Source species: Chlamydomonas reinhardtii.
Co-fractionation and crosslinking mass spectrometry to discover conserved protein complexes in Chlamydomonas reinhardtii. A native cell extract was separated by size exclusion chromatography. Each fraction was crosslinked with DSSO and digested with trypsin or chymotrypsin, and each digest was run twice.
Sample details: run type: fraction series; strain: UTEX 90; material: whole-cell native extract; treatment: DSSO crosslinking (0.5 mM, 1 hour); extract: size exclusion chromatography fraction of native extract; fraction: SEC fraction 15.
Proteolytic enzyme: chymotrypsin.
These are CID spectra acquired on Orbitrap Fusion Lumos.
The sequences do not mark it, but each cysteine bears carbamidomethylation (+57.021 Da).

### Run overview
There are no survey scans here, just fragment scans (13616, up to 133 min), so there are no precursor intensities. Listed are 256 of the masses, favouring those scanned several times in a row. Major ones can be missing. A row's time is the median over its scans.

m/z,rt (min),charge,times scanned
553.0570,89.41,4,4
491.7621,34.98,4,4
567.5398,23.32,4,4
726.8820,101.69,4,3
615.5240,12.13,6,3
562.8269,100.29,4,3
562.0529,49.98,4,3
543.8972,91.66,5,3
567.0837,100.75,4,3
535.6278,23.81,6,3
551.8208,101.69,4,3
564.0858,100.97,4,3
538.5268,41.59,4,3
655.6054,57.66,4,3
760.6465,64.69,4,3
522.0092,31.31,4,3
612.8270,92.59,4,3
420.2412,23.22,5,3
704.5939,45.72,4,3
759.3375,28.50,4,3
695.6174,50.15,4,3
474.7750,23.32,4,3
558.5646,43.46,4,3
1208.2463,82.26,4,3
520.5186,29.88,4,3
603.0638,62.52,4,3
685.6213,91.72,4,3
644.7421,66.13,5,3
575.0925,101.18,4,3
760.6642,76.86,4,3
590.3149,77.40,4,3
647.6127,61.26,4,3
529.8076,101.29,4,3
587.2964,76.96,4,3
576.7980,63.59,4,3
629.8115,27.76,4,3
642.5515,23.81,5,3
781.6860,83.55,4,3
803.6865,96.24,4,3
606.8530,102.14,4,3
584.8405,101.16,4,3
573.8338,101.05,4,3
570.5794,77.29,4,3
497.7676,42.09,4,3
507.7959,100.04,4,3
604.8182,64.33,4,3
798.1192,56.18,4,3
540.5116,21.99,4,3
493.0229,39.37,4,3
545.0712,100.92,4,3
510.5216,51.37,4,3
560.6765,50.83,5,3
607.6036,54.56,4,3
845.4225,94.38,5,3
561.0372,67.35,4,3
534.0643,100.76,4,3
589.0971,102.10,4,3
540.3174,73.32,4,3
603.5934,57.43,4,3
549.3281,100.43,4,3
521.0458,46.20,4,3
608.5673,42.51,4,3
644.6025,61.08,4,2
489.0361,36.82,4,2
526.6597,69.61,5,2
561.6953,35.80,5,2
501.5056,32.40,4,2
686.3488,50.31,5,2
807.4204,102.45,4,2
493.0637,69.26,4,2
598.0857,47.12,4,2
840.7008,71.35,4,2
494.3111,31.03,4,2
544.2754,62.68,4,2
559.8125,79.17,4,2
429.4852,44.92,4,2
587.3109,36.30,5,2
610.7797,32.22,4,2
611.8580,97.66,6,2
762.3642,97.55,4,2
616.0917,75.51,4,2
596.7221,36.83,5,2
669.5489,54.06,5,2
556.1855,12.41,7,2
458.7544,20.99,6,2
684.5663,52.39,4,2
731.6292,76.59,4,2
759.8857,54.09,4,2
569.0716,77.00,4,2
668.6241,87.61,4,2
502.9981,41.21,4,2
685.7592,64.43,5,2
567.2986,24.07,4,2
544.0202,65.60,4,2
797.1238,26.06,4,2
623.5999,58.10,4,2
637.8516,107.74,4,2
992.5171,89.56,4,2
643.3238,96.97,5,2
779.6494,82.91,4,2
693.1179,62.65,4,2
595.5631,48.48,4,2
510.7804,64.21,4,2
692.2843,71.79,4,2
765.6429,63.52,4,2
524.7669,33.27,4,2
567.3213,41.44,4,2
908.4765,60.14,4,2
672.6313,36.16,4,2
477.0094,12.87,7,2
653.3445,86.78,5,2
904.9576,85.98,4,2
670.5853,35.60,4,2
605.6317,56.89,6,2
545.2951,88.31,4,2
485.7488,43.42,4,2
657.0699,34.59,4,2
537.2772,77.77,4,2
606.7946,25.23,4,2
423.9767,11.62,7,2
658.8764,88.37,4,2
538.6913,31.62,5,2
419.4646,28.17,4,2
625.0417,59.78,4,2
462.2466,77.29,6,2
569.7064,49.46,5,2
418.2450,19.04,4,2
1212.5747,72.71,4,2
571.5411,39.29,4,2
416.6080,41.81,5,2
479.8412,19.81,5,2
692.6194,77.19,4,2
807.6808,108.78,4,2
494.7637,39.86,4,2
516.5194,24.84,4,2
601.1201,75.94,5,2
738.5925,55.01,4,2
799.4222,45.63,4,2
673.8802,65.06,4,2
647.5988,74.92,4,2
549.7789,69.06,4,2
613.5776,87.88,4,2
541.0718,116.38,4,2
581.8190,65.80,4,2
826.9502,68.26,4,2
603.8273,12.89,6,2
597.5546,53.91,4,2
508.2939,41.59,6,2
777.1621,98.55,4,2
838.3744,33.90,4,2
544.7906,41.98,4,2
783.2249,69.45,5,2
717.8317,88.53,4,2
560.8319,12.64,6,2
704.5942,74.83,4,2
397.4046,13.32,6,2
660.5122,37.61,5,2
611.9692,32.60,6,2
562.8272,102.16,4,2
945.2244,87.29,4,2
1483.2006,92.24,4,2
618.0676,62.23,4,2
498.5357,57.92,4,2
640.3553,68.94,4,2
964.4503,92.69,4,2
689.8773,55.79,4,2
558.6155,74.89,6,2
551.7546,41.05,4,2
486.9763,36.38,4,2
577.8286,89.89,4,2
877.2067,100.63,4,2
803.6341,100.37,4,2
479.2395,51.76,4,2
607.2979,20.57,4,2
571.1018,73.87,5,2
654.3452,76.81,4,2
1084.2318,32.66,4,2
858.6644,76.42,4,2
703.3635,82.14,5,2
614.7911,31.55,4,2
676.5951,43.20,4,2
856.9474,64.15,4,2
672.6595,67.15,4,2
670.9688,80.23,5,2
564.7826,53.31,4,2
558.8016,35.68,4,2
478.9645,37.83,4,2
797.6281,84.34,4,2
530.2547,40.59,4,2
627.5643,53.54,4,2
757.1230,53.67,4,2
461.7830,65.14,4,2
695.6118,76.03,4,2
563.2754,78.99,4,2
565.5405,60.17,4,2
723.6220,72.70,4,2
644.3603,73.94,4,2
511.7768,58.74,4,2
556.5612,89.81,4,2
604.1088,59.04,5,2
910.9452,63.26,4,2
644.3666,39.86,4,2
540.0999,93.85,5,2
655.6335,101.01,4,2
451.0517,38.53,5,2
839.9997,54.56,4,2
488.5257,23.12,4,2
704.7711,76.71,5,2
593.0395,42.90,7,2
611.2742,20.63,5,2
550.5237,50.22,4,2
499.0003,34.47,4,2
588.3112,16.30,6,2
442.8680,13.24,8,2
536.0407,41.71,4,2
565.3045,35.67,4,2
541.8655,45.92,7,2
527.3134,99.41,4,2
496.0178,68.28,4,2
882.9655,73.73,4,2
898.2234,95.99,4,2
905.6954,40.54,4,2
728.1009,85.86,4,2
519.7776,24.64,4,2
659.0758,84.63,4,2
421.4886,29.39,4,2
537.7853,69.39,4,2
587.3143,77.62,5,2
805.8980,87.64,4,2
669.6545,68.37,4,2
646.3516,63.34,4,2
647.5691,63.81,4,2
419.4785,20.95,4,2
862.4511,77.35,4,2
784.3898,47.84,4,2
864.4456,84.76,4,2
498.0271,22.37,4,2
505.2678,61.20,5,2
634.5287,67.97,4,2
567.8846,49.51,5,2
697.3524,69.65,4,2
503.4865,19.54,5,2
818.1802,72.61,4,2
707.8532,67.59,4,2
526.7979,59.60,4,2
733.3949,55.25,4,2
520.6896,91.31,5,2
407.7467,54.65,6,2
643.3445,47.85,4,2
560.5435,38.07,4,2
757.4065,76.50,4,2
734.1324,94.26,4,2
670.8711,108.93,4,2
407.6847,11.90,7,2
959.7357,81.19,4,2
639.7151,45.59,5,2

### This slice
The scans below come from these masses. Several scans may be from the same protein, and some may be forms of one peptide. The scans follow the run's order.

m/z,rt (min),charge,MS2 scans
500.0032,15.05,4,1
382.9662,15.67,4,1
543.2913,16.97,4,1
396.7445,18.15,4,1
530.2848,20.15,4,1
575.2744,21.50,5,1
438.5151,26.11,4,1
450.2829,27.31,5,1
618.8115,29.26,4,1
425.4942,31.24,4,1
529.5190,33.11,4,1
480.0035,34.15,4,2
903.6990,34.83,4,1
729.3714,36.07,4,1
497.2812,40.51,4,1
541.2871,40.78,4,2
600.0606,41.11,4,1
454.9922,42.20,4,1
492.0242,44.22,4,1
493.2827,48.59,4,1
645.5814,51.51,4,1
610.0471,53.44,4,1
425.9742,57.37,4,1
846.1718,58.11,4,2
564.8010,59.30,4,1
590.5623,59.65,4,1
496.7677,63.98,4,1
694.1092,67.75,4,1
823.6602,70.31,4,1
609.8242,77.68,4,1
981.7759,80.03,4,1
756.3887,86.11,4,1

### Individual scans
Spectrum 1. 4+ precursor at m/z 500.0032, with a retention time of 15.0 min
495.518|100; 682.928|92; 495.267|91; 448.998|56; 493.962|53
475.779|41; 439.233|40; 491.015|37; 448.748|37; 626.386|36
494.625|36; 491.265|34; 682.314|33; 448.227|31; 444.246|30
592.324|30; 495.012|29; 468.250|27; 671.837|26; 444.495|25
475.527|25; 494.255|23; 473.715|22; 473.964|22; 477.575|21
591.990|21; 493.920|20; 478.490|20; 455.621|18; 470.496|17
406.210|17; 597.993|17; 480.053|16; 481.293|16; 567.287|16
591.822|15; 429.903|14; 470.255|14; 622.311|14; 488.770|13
Proposed peptide: ERRPEPKHDAVDTGRAY - 0.60
Source protein: FAD-binding domain-containing protein (CHLRE_01g026900v5, A0A2K3E6F5), if the peptide is right
Peak identities: b10+++ at 406.210 | b11+++ at 439.233 | y4-H2O+ at 448.227 | b12+++ at 477.575 | y5+ at 567.287 | y6+ at 682.314

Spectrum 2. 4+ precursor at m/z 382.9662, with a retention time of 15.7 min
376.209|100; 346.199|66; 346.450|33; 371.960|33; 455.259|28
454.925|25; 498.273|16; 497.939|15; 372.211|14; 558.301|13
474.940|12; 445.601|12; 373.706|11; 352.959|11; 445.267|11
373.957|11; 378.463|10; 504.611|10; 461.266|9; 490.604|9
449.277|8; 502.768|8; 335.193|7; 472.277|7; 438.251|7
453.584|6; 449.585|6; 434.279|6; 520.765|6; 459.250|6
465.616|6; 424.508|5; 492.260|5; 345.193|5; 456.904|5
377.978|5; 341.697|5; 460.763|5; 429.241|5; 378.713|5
Proposed peptide: RRTPPRAGVERSF - 0.60
Source protein: Elongation factor Tu, chloroplastic (CHLRE_17g737250v5, A8JCA8), if the peptide is right
Peak identities: parent-H2O++++ at 378.463 | parent-NH3++++ at 378.713 | b8-NH3++ at 438.251 | b12+++ at 455.259 | y10++ at 558.301

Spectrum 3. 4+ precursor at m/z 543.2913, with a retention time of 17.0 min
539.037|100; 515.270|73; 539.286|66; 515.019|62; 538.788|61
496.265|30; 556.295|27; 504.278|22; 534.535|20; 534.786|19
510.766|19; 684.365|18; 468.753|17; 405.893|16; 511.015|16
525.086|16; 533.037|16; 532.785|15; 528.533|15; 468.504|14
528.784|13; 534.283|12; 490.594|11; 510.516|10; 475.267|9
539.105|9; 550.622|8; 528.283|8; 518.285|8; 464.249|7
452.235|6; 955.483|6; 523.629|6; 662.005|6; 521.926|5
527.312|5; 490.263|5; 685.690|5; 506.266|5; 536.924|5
Proposed peptide: VAEVREAAERRRQDERSL - 0.90
Source protein: Histone deacetylase interacting domain-containing protein (CHLRE_03g180800v5, A0A2K3DXQ9)
Peak identities: y9+++ at 405.893 | y7++ at 452.235 | y15++++ at 468.504 | y15++++ iso1 at 468.753 | b12+++ at 475.267 | y12+++ at 496.265 | y4+ at 504.278 | parent-H2O++++ at 538.788 | parent-NH3++++ at 539.037 | parent-NH3++++ iso1 at 539.286 | b10++ at 556.295 | b6+ at 684.365 | b9+ at 955.483

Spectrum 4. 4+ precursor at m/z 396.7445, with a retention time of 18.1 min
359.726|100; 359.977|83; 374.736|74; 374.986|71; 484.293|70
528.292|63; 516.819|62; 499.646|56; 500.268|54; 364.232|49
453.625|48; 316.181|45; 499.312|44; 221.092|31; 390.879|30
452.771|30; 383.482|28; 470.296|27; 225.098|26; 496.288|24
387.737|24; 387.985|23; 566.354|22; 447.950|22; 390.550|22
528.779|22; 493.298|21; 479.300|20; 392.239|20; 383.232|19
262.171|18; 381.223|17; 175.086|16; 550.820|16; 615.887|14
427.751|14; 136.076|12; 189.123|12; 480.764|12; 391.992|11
Proposed peptide: SHKVVKERIIRAF with an M+1 precursor - 0.99
Source protein: Uncharacterized protein (CHLRE_16g661050v5, A8J8P4)
Peak identities: b2+ at 225.098 | y12++++ at 374.736 | y12++++ iso1 at 374.986 | parent-H2O++++ at 391.992 | parent-NH3++++ at 392.239 | y7++ at 452.771 | y11+++ at 453.625 | y12+++ at 499.312 | y12+++ iso1 at 499.646 | y8++ at 516.819 | y9++ at 566.354 | y10++ at 615.887

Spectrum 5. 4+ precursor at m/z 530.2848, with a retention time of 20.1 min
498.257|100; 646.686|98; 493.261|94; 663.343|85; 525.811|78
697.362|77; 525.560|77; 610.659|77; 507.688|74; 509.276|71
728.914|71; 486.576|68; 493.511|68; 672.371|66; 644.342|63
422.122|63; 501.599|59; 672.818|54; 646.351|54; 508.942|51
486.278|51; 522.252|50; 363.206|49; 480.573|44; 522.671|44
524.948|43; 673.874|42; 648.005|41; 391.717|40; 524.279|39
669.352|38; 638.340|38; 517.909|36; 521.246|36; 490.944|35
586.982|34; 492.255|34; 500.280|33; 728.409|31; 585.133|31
Proposed peptide: AAARAAAAAGGGGGGGRSTKNILY - 0.60
Source protein: Flagellar associated protein (CHLRE_14g625550v5, A0A2K3CYA1), if the peptide is right
Peak identities: b9++ at 363.206 | b10++ at 391.717 | b23+++ at 646.351 | b23+++ iso1 at 646.686 | y15++ at 697.362

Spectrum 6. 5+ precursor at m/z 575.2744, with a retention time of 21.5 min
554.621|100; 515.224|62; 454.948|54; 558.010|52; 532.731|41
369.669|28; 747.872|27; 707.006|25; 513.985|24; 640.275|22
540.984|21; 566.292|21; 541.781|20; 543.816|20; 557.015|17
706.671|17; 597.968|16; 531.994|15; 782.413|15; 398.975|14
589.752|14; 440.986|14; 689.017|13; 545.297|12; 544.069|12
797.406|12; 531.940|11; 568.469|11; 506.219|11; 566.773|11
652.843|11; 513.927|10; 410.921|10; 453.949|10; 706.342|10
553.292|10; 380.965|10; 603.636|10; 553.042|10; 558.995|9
Proposed peptide: CAVRPPGHHAGPTGVVTNPNDPHGSHGF - 0.60
Source protein: Histone deacetylase domain-containing protein (CHLRE_11g477800v5, A0A2K3D8H4), if the peptide is right
Peak identities: y7++ at 369.669 | b16+++ at 531.940 | y10++ at 532.731 | b5-H2O+ at 566.292 | y11++ at 589.752 | b18+++ at 603.636 | y12++ at 640.275 | b15++ at 747.872 | b16++ at 797.406

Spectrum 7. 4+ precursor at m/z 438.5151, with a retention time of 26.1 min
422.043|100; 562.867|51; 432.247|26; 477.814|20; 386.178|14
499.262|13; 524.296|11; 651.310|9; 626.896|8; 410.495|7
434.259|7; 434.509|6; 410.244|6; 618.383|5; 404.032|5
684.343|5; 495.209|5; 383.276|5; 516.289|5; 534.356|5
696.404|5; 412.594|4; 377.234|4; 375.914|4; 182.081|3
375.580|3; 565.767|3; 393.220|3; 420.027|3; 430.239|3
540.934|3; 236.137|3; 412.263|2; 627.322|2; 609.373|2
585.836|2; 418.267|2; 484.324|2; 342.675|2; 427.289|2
Proposed peptide: RDNIQGITKPAIRRL - 0.90
Source protein: Histone H4 (H4-I, P50566)
Peak identities: b6++ at 342.675 | y10+++ at 375.580 | y10+++ iso1 at 375.914 | b3+ at 386.178 | y11+++ at 418.267 | y7++ at 427.289 | parent-NH3++++ at 434.259 | parent-NH3++++ iso1 at 434.509 | y8++ at 477.814 | b4+ at 499.262 | y9++ at 534.356 | y10++ at 562.867 | y11-NH3++ at 618.383 | y11++ at 626.896 | b5+ at 627.322 | b6+ at 684.343

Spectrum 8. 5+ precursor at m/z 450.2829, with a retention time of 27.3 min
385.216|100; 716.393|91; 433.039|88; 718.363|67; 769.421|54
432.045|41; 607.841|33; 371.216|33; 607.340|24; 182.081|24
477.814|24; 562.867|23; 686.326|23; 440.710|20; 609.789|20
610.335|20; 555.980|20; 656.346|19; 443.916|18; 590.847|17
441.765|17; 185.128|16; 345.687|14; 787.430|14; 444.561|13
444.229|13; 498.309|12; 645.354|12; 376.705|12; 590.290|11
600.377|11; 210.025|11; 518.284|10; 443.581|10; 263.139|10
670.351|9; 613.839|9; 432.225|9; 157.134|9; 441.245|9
Against scan 7, this peptide measures about 496.35 Da heavier. The peaks in common include that scan's y8++ and y10++. Moved by the same mass, divided by the ion's charge: that scan's b6++ to 590.847 (b10++ here).
Proposed peptide: RKVLRDNIQGITKPAIRRL - 0.90
Source protein: Histone H4 (H4-I, P50566)
Peak identities: b7++ at 441.765 | y8++ at 477.814 | b8++ at 498.309 | y10++ at 562.867 | b10++ at 590.847

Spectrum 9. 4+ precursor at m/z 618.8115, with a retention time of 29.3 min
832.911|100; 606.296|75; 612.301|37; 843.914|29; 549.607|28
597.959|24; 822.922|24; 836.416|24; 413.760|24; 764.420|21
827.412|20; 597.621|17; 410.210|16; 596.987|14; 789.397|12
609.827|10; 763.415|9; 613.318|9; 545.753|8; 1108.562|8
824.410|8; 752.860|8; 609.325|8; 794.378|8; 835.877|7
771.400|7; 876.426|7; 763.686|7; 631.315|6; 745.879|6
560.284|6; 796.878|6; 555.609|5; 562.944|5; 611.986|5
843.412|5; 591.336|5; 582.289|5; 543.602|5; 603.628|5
Proposed peptide: GPLERGGTLSGDAAAGKDAGDKARAM - 0.60
Source protein: Lhc-like protein Lhl3 (Lhl3, Q5W9T2), if the peptide is right
Peak identities: y8++ at 410.210 | y11++ at 560.284 | b13++ at 606.296 | y13++ at 631.315 | y16++ at 752.860 | b18++ at 827.412 | y18-H2O++ at 843.914

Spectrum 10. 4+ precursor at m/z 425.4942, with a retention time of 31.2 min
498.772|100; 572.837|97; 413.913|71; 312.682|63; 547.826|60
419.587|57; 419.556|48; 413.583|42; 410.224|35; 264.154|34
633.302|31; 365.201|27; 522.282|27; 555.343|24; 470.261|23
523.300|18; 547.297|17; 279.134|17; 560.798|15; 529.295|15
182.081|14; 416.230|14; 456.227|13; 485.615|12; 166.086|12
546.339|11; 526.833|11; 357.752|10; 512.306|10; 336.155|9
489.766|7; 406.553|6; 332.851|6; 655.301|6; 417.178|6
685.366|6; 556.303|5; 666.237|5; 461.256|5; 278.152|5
Proposed peptide: IMNPVVESDKKRAVL - 0.90
Source protein: ATP synthase delta chain, chloroplastic (ATPD, Q42687)
Peak identities: y6++ at 357.752 | b4+ at 456.227 | y13+++ at 485.615 | y9++ at 523.300 | y14+++ at 529.295 | y10++ at 572.837

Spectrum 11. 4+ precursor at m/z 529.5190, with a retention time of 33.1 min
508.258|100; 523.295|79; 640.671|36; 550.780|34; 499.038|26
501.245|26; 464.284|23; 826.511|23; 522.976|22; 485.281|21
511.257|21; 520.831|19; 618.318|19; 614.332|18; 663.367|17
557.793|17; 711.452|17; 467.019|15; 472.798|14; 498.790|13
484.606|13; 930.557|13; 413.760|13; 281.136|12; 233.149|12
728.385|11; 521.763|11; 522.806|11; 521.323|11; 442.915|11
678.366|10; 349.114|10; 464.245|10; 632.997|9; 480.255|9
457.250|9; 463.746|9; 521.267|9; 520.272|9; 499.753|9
Proposed peptide: AM(ox)RQQEQLVPGDNGRMRL - 0.90
Source protein: NADH:ubiquinone reductase (non-electrogenic) (CHLRE_05g232200v5, A0A2K3DS00)
Peak identities: b8++ at 501.245 | y9++ at 508.258 | b9++ at 550.780 | y10++ at 557.793 | y11++ at 614.332 | y16+++ at 632.997 | y12++ at 678.366

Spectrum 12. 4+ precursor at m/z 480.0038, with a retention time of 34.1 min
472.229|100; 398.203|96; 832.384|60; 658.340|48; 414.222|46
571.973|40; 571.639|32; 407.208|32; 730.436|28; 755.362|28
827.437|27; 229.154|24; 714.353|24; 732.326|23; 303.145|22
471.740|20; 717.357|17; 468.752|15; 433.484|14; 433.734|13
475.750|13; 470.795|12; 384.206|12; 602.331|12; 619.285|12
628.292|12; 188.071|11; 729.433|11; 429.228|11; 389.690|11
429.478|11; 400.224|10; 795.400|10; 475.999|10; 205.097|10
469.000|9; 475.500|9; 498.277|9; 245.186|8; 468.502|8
Proposed peptide: RETSAEKRELERLNW - 0.60
Source protein: Methionine aminopeptidase 2 (CHLRE_16g652100v5, A8J9E6), if the peptide is right
Peak identities: y1+ at 205.097 | y7-NH3++ at 471.740 | parent-H2O++++ at 475.500 | parent-NH3++++ at 475.750 | parent-NH3++++ iso1 at 475.999 | b14+++ at 571.639 | b14+++ iso1 at 571.973 | y5+ at 717.357

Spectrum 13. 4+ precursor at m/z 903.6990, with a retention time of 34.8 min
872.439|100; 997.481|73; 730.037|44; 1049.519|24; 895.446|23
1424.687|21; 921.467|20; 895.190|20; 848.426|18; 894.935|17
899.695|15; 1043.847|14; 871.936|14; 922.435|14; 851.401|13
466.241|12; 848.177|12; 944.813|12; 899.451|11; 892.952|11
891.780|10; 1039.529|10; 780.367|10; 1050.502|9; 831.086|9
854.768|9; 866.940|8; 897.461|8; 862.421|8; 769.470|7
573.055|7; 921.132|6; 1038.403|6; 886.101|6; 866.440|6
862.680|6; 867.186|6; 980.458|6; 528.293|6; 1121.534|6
Proposed peptide: QAQRAAQQDVGGVDRRASTVPGNGAAQAANAESRGF - 0.60
Source protein: SH2 domain-containing protein (CHLRE_12g489150v5, A0A2K3D274), if the peptide is right
Peak identities: y4+ at 466.241 | y22+++ at 730.037 | y7+ at 780.367 | b25+++ at 831.086 | y8+ at 851.401 | b26+++ at 854.768 | y27+++ at 872.439 | b27+++ at 897.461 | parent-NH3++++ at 899.451 | parent-NH3++++ iso1 at 899.695 | b28+++ at 921.132 | b28+++ iso1 at 921.467 | y9+ at 922.435 | b29+++ at 944.813 | b9-NH3+ at 980.458 | b9+ at 997.481 | b20-NH3++ at 1039.529 | b32+++ at 1049.519 | y10+ at 1050.502 | y11+ at 1121.534 | b14+ at 1424.687

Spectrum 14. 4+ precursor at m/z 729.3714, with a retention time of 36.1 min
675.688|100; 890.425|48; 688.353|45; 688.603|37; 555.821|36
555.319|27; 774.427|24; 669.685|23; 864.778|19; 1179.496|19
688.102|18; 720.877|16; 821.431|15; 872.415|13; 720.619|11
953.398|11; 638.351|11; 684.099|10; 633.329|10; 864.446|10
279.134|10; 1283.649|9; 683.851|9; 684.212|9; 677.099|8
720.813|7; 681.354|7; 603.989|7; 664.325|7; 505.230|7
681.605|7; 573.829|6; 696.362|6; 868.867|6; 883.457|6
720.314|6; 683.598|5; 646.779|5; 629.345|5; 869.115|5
Proposed peptide: HGRGGTVGRGGGPTHIAIQSQPPGSVEGTF - 0.60
Source protein: Phosphoenolpyruvate carboxylase 2 (Ppc2, Q6R2V6), if the peptide is right
Peak identities: b19+++ at 603.989 | b21+++ at 675.688 | b15-H2O++ at 683.851 | b26+++ at 821.431 | b27+++ at 864.446 | b27+++ iso1 at 864.778 | y9-H2O+ at 872.415 | b28+++ at 883.457 | y9+ at 890.425

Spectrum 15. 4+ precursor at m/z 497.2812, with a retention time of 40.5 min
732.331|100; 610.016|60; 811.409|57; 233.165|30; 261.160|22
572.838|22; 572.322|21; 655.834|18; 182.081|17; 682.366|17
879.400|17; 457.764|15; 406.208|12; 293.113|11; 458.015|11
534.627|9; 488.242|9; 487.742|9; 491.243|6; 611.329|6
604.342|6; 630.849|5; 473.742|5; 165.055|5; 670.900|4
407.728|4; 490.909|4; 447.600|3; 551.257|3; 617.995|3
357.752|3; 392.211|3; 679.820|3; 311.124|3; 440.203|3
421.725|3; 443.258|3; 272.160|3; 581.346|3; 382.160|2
Proposed peptide: SALIM(ox)NPVVESDKKRAVL - 0.90
Source protein: ATP synthase delta chain, chloroplastic (ATPD, Q42687)
Peak identities: b3+ at 272.160 | y6++ at 357.752 | y12+++ at 447.600 | y16++++ at 457.764 | y16++++ iso1 at 458.015 | y14+++ at 534.627 | y15+++ at 572.322 | y10++ at 572.838 | y16+++ at 610.016 | y12++ at 670.900

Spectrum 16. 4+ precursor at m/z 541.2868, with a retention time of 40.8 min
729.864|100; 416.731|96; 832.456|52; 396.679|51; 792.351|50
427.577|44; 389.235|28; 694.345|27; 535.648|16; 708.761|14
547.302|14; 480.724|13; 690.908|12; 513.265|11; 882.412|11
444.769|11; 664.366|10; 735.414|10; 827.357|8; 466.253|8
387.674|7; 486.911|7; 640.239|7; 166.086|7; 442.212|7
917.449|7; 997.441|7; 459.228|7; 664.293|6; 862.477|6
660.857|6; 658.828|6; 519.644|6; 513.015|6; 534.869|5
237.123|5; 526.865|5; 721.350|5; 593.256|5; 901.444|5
Proposed peptide: no reliable match

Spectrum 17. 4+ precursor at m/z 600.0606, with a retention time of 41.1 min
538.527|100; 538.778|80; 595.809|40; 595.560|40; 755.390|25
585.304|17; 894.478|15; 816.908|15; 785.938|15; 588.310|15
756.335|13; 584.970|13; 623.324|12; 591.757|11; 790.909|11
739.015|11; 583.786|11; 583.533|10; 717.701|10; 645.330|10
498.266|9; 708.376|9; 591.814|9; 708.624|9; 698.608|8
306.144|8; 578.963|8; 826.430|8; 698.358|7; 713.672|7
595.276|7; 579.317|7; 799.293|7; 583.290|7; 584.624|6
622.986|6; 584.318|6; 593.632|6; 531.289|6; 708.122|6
Proposed peptide: NAQLERERQEALAAATGGGAAAGGK - 0.90
Source protein: Histone deacetylase domain-containing protein (CHLRE_11g477800v5, A0A2K3D8H4)
Peak identities: y7+ at 531.289 | b16+++ at 584.970 | b16+++ iso1 at 585.304 | y8+ at 588.310 | parent-H2O++++ at 595.560 | parent-NH3++++ at 595.809 | b18+++ at 622.986 | b18+++ iso1 at 623.324 | y9+ at 645.330 | b13++ at 755.390 | b14++ at 790.909 | b15++ at 826.430

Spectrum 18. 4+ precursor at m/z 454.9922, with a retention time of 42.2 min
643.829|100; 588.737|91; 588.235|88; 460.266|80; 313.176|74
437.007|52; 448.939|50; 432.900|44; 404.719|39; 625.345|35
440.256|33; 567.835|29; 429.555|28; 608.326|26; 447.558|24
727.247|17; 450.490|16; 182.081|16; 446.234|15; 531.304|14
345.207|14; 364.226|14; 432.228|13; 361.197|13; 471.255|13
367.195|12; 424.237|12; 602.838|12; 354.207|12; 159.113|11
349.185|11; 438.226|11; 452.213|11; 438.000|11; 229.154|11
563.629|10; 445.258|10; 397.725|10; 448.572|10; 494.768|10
Proposed peptide: KAGDVMNIKSGNAAVRW - 0.90
Source protein: Uncharacterized protein (CHLRE_09g392867v5, A0A2K3DCH9)
Peak identities: y2+ at 361.197 | b13+++ at 429.555 | parent-H2O++++ at 450.490 | y3+ at 460.266 | b5+ at 471.255 | y9++ at 494.768 | y4+ at 531.304 | b13++ at 643.829

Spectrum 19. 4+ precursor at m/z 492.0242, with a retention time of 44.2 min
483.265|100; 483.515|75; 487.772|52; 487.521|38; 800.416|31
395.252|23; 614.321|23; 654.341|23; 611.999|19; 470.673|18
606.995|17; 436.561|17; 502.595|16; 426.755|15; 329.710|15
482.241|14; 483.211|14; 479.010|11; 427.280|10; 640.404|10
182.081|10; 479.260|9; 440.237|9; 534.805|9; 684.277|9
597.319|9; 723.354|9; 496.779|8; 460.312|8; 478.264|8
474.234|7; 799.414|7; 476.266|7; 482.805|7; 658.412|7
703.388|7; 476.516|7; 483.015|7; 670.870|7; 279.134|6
Proposed peptide: KVTGHENLLSNNPTLSKL - 0.90
Source protein: Phosphoenolpyruvate carboxylase 2 (Ppc2, Q6R2V6)
Peak identities: y6++ at 329.710 | b12+++ at 436.561 | b8++ at 440.237 | y4+ at 460.312 | y9-H2O++ at 478.264 | parent-H2O++++ at 487.521 | parent-NH3++++ at 487.772 | b9++ at 496.779 | b14+++ at 502.595 | y10-H2O++ at 534.805 | b11++ at 597.319 | b17+++ at 611.999 | y6-H2O+ at 640.404 | b12++ at 654.341 | y6+ at 658.412

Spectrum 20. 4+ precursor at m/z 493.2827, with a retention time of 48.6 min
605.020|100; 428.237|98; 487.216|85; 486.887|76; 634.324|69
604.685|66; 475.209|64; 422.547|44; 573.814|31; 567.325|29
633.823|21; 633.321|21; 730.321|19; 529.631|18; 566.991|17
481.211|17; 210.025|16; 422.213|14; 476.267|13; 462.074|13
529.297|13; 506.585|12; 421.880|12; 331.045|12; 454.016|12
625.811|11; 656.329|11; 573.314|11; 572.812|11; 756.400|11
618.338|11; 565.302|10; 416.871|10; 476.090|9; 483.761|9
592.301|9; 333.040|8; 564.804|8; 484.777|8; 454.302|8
Relative to scan 15, the neutral mass is about 15.99 Da lighter. Shifted by that mass, divided by the ion's charge: that scan's y14+++ to 529.297, y15+++ to 566.991, y16+++ to 604.685.
Proposed peptide: SALIMNPVVESDKKRAVL - 0.60
Source protein: ATP synthase delta chain, chloroplastic (ATPD, Q42687), if the peptide is right
Peak identities: y14+++ at 529.297 | y14+++ iso1 at 529.631 | y15+++ at 566.991 | y15+++ iso1 at 567.325 | y16+++ at 604.685 | y16+++ iso1 at 605.020

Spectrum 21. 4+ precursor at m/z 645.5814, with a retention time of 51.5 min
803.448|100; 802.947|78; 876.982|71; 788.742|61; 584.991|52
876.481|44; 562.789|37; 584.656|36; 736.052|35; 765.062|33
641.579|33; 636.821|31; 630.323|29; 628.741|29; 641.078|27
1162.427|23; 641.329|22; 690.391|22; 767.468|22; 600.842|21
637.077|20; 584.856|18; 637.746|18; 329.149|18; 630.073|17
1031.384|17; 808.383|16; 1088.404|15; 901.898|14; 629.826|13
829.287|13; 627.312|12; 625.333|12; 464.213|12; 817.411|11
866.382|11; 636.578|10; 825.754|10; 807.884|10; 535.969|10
Proposed peptide: no confident match

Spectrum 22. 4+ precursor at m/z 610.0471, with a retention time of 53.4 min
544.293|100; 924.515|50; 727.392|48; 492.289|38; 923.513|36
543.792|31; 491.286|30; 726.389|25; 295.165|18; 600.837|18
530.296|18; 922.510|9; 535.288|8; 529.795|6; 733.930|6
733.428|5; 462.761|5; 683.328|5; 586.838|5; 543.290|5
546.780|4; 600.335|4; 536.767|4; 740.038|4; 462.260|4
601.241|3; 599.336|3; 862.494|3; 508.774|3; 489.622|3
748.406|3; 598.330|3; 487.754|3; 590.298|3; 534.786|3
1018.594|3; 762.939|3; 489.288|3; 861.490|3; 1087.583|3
Proposed peptide: DTDVDRSAIVDASGREINSNRF - 0.60
Source protein: phosphoglucomutase (alpha-D-glucose-1,6-bisphosphate-dependent) (CHLRE_03g144707v5, A0A2K3DV69), if the peptide is right
Peak identities: b10++ at 536.767 | y9++ at 546.780 | y10++ at 590.298 | y12++ at 683.328

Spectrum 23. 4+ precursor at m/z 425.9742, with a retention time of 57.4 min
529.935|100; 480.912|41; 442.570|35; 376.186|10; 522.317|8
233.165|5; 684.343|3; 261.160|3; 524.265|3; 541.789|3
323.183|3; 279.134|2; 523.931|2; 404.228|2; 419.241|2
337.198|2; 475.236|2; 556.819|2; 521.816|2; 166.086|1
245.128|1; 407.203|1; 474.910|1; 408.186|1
Proposed peptide: IFDDKLNRDVRYF - 0.99
Source protein: Serine/threonine-protein phosphatase (CHLRE_06g308350v5, A8IMP0)
Peak identities: y1+ at 166.086 | a2+ at 233.165 | b2+ at 261.160 | b3+ at 376.186 | y9+++ at 404.228 | int VRY at 419.241 | y10+++ at 442.570 | y11+++ at 480.912 | y12+++ at 529.935 | y8++ at 541.789

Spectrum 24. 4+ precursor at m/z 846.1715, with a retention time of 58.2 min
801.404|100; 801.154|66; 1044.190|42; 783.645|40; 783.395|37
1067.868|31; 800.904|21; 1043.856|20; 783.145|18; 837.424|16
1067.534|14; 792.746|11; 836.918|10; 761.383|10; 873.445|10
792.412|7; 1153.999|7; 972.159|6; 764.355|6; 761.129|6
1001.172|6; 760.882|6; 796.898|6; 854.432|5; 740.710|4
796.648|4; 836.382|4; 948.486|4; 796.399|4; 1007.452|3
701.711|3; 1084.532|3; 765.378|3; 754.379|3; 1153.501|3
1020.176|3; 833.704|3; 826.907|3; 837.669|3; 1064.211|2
Proposed peptide: NTASPIYKAGDVM(ox)NIKSGNAAVRWGPQASGAAY - 0.90
Source protein: Uncharacterized protein (CHLRE_09g392867v5, A0A2K3DCH9)
Peak identities: y8+ at 764.355 | b23+++ at 792.412 | b23+++ iso1 at 792.746 | b15++ at 796.399 | b15++ iso1 at 796.898 | b24+++ at 854.432 | b25+++ at 873.445 | b27+++ at 948.486 | b28+++ at 972.159 | b29+++ at 1001.172 | y10+ at 1007.452 | b30+++ at 1020.176 | b31+++ at 1043.856 | b31+++ iso1 at 1044.190 | b32+++ at 1067.534 | b32+++ iso1 at 1067.868

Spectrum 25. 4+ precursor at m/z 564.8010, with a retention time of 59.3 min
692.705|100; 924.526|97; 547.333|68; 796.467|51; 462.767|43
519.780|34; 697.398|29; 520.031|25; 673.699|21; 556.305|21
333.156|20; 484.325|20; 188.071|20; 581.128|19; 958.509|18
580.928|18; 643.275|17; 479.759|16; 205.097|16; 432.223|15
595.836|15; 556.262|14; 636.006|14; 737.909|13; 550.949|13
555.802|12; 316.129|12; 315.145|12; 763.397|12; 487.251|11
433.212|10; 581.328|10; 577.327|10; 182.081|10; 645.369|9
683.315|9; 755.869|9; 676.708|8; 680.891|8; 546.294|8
Proposed peptide: RYSEFVNAVEAGKVERVRF - 0.90
Source protein: AAA+ ATPase domain-containing protein (CHLRE_12g485800v5, A8IL08)
Peak identities: b5-H2O++ at 333.156 | y10++ at 595.836 | y11++ at 645.369 | y12++ at 680.891 | b5+ at 683.315 | y13++ at 737.909

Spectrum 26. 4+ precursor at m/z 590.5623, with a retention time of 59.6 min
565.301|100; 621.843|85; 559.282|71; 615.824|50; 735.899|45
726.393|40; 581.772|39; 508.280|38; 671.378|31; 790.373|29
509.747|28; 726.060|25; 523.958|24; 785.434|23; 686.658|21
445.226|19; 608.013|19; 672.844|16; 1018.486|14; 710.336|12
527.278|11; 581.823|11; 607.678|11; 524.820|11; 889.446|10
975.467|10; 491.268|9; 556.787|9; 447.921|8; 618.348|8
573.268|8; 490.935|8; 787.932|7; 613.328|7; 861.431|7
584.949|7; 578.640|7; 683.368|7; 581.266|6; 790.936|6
Proposed peptide: KATCDTIVEVLNGGDATKPRTL - 0.90
Source protein: Uncharacterized protein (CHLRE_09g392867v5, A0A2K3DCH9)
Peak identities: b8++ at 445.226 | y13+++ at 447.921 | y14+++ at 490.935 | y14+++ iso1 at 491.268 | y10++ at 508.280 | b9++ at 509.747 | y15+++ at 523.958 | y11-NH3++ at 556.787 | b10++ at 559.282 | y11++ at 565.301 | y12-NH3++ at 613.328 | b11++ at 615.824 | y12++ at 621.843 | y13++ at 671.378 | b12++ at 672.844 | y14++ at 735.899 | y15++ at 785.434 | b7+ at 790.373 | b8+ at 889.446 | b9+ at 1018.486

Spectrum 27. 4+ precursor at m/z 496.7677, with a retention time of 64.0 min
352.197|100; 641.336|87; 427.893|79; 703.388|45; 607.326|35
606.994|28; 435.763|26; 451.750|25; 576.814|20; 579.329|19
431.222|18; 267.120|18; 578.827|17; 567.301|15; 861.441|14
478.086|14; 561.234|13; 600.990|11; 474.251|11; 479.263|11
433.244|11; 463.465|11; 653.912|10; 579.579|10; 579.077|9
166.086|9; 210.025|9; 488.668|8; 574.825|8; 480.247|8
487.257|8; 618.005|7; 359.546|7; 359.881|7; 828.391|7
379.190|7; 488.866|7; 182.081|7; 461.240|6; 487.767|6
Proposed peptide: AKPLEPKWAMEPGRLNF - 0.60
Source protein: Pyrrolo-quinoline quinone repeat domain-containing protein (CHLRE_01g017900v5, A0A2K3E5W3), if the peptide is right
Peak identities: y1+ at 166.086 | y6++ at 352.197 | b11+++ at 427.893 | b10++ at 576.814 | b16+++ at 606.994 | b16+++ iso1 at 607.326 | b11++ at 641.336 | y6+ at 703.388

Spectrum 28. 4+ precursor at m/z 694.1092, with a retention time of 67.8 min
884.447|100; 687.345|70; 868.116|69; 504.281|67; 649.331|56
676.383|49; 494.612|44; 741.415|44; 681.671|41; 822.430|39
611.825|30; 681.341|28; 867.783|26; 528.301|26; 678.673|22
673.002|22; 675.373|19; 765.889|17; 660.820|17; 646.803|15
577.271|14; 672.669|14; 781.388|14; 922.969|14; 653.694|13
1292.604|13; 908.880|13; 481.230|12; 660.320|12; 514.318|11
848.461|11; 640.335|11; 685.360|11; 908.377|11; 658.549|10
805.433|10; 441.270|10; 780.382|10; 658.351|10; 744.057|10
Proposed peptide: TAEELEAAKADYPPVRPVQDSLARF - 0.60
Source protein: Uncharacterized protein (CHLRE_12g492350v5, A0A2K3D1X5), if the peptide is right
Peak identities: y13+++ at 494.612 | b12++ at 646.803 | y13++ at 741.415 | y20+++ at 744.057 | y23+++ at 867.783 | y23+++ iso1 at 868.116 | b12+ at 1292.604

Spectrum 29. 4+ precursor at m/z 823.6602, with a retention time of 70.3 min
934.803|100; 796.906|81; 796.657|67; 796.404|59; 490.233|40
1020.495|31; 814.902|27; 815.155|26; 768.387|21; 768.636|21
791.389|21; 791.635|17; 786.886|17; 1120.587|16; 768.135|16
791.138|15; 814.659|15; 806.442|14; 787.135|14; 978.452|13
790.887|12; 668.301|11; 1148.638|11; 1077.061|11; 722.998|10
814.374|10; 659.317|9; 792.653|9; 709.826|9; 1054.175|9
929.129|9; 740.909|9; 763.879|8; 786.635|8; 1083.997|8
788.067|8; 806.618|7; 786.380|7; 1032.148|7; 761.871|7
Proposed peptide: TKATCDTIVEVLNGGDATKPRTLDSGTPCTL - 0.60
Source protein: Uncharacterized protein (CHLRE_09g392867v5, A0A2K3DCH9), if the peptide is right
Peak identities: y4+ at 490.233 | y12++ at 659.317 | b27+++ at 934.803 | b29+++ at 1020.495 | b30+++ at 1054.175

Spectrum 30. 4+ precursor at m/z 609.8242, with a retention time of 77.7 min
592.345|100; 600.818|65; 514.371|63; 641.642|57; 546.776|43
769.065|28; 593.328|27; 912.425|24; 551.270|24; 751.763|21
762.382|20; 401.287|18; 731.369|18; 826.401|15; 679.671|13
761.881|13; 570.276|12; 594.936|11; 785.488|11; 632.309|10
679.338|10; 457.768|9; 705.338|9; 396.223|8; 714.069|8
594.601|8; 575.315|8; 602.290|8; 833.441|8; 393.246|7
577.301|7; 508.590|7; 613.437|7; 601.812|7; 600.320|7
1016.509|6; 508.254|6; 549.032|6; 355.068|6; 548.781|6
Proposed peptide: TCRPGRPVNQQDIEGDVIRLL - 0.90
Source protein: Uncharacterized protein (CHLRE_12g492350v5, A0A2K3D1X5)
Peak identities: y7++ at 393.246 | y3+ at 401.287 | y8++ at 457.768 | b13+++ at 508.254 | b13+++ iso1 at 508.590 | y4+ at 514.371 | b14+++ at 551.270 | b15+++ at 570.276 | y5+ at 613.437 | b17+++ at 641.642 | b18+++ at 679.338 | b18+++ iso1 at 679.671 | b12++ at 705.338 | b19+++ at 731.369 | b13++ at 761.881 | b13++ iso1 at 762.382 | b20+++ at 769.065 | y7+ at 785.488 | b14++ at 826.401 | b16++ at 912.425

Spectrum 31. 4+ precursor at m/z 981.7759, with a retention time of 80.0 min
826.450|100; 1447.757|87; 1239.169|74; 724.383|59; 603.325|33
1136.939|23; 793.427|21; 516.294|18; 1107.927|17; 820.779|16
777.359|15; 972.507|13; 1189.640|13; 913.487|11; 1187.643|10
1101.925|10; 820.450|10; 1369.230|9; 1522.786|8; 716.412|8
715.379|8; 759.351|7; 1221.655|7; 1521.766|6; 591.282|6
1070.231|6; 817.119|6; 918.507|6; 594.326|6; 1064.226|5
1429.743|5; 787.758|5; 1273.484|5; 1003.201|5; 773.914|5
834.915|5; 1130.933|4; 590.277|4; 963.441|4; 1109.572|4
Proposed peptide: VPGDAINVVKDQTSAKVGGVGGTNLVPYPTATTISPRPF - 0.60
Source protein: Uncharacterized protein (CHLRE_09g392867v5, A0A2K3DCH9), if the peptide is right
Peak identities: y4+ at 516.294 | y11++ at 594.326 | y5+ at 603.325 | y13-H2O++ at 715.379 | y6+ at 716.412 | y13++ at 724.383 | y14++ at 773.914 | b25+++ at 793.427 | b26+++ at 826.450 | y8+ at 918.507 | y9-NH3+ at 972.507 | b33+++ at 1070.231 | b34+++ at 1107.927 | b35+++ at 1136.939 | y11+ at 1187.643 | b25++ at 1189.640 | b26++ at 1239.169 | b28++ at 1369.230 | y13-H2O+ at 1429.743 | y13+ at 1447.757

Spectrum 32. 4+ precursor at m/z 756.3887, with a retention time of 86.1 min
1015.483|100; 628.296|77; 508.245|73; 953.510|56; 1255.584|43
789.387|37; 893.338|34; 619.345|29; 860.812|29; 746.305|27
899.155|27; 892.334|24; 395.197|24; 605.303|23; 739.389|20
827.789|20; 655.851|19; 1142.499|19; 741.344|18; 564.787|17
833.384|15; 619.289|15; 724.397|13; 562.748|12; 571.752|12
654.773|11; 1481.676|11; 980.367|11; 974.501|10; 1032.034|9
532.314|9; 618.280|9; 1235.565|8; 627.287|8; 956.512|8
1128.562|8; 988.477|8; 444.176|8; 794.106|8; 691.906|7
Proposed peptide: no peptide assigned

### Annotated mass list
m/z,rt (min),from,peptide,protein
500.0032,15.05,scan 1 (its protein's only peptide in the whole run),ERRPEPKHDAVDTGRAY (uncertain),"FAD-binding domain-containing protein (A0A2K3E6F5), if the peptide is right (rests on one peptide)"
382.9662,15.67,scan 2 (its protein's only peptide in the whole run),RRTPPRAGVERSF (uncertain),"Elongation factor Tu, chloroplastic (A8JCA8), if the peptide is right (rests on one peptide)"
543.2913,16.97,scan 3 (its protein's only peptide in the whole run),VAEVREAAERRRQDERSL,Histone deacetylase interacting domain-containing protein (A0A2K3DXQ9) (rests on one peptide)
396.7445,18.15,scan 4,SHKVVKERIIRAF with an M+1 precursor,Uncharacterized protein (A8J8P4)
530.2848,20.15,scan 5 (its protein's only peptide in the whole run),AAARAAAAAGGGGGGGRSTKNILY (uncertain),"Flagellar associated protein (A0A2K3CYA1), if the peptide is right (rests on one peptide)"
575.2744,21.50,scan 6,CAVRPPGHHAGPTGVVTNPNDPHGSHGF (uncertain),"Histone deacetylase domain-containing protein (A0A2K3D8H4), if the peptide is right"
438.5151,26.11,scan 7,RDNIQGITKPAIRRL,H4-I
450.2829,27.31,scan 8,RKVLRDNIQGITKPAIRRL,H4-I
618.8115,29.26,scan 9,GPLERGGTLSGDAAAGKDAGDKARAM (uncertain),"Lhl3, if the peptide is right"
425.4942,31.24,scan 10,IMNPVVESDKKRAVL,ATPD
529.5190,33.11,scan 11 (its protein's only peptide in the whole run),AM(ox)RQQEQLVPGDNGRMRL,NADH:ubiquinone reductase (non-electrogenic) (A0A2K3DS00) (rests on one peptide)
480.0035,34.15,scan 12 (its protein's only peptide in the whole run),RETSAEKRELERLNW (uncertain),"Methionine aminopeptidase 2 (A8J9E6), if the peptide is right (rests on one peptide)"
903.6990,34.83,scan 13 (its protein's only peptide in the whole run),QAQRAAQQDVGGVDRRASTVPGNGAAQAANAESRGF (uncertain),"SH2 domain-containing protein (A0A2K3D274), if the peptide is right (rests on one peptide)"
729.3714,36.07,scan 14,HGRGGTVGRGGGPTHIAIQSQPPGSVEGTF (uncertain),"Ppc2, if the peptide is right"
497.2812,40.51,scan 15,SALIM(ox)NPVVESDKKRAVL,ATPD
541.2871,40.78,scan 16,unlabelled,-
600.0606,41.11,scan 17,NAQLERERQEALAAATGGGAAAGGK,Histone deacetylase domain-containing protein (A0A2K3D8H4)
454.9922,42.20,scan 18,KAGDVMNIKSGNAAVRW,Uncharacterized protein (A0A2K3DCH9)
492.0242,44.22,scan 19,KVTGHENLLSNNPTLSKL,Ppc2
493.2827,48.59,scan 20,SALIMNPVVESDKKRAVL (uncertain),"ATPD, if the peptide is right"
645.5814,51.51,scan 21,unlabelled,-
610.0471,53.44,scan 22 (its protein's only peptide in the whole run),DTDVDRSAIVDASGREINSNRF (uncertain),"phosphoglucomutase (alpha-D-glucose-1,6-bisphosphate-dependent) (A0A2K3DV69), if the peptide is right (rests on one peptide)"
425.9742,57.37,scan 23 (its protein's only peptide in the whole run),IFDDKLNRDVRYF,Serine/threonine-protein phosphatase (A8IMP0) (rests on one peptide)
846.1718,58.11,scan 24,NTASPIYKAGDVM(ox)NIKSGNAAVRWGPQASGAAY,Uncharacterized protein (A0A2K3DCH9)
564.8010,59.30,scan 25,RYSEFVNAVEAGKVERVRF,AAA+ ATPase domain-containing protein (A8IL08)
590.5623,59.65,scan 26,KATCDTIVEVLNGGDATKPRTL,Uncharacterized protein (A0A2K3DCH9)
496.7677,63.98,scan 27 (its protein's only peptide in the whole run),AKPLEPKWAMEPGRLNF (uncertain),"Pyrrolo-quinoline quinone repeat domain-containing protein (A0A2K3E5W3), if the peptide is right (rests on one peptide)"
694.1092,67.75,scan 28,TAEELEAAKADYPPVRPVQDSLARF (uncertain),"Uncharacterized protein (A0A2K3D1X5), if the peptide is right"
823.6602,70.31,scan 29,TKATCDTIVEVLNGGDATKPRTLDSGTPCTL (uncertain),"Uncharacterized protein (A0A2K3DCH9), if the peptide is right"
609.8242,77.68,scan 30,TCRPGRPVNQQDIEGDVIRLL,Uncharacterized protein (A0A2K3D1X5)
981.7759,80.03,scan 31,VPGDAINVVKDQTSAKVGGVGGTNLVPYPTATTISPRPF (uncertain),"Uncharacterized protein (A0A2K3DCH9), if the peptide is right"
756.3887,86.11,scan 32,unlabelled,-

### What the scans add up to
- Scans 7 and 8: 2 peptides of Histone H4 (H4-I, P50566). These scans cover residues 20-38 of its 103 residues.
- Scans 10 and 15: 2 peptides of ATP synthase delta chain, chloroplastic (ATPD, Q42687). These scans cover residues 77-94 of its 219 residues. Scan 20 may belong here too.
- Scans 18, 24 and 26: 3 peptides of Uncharacterized protein (CHLRE_09g392867v5, A0A2K3DCH9). These scans cover residues 1394-1415 and 3612-3644 of its 4389 residues. Scans 29 and 31 may belong here too.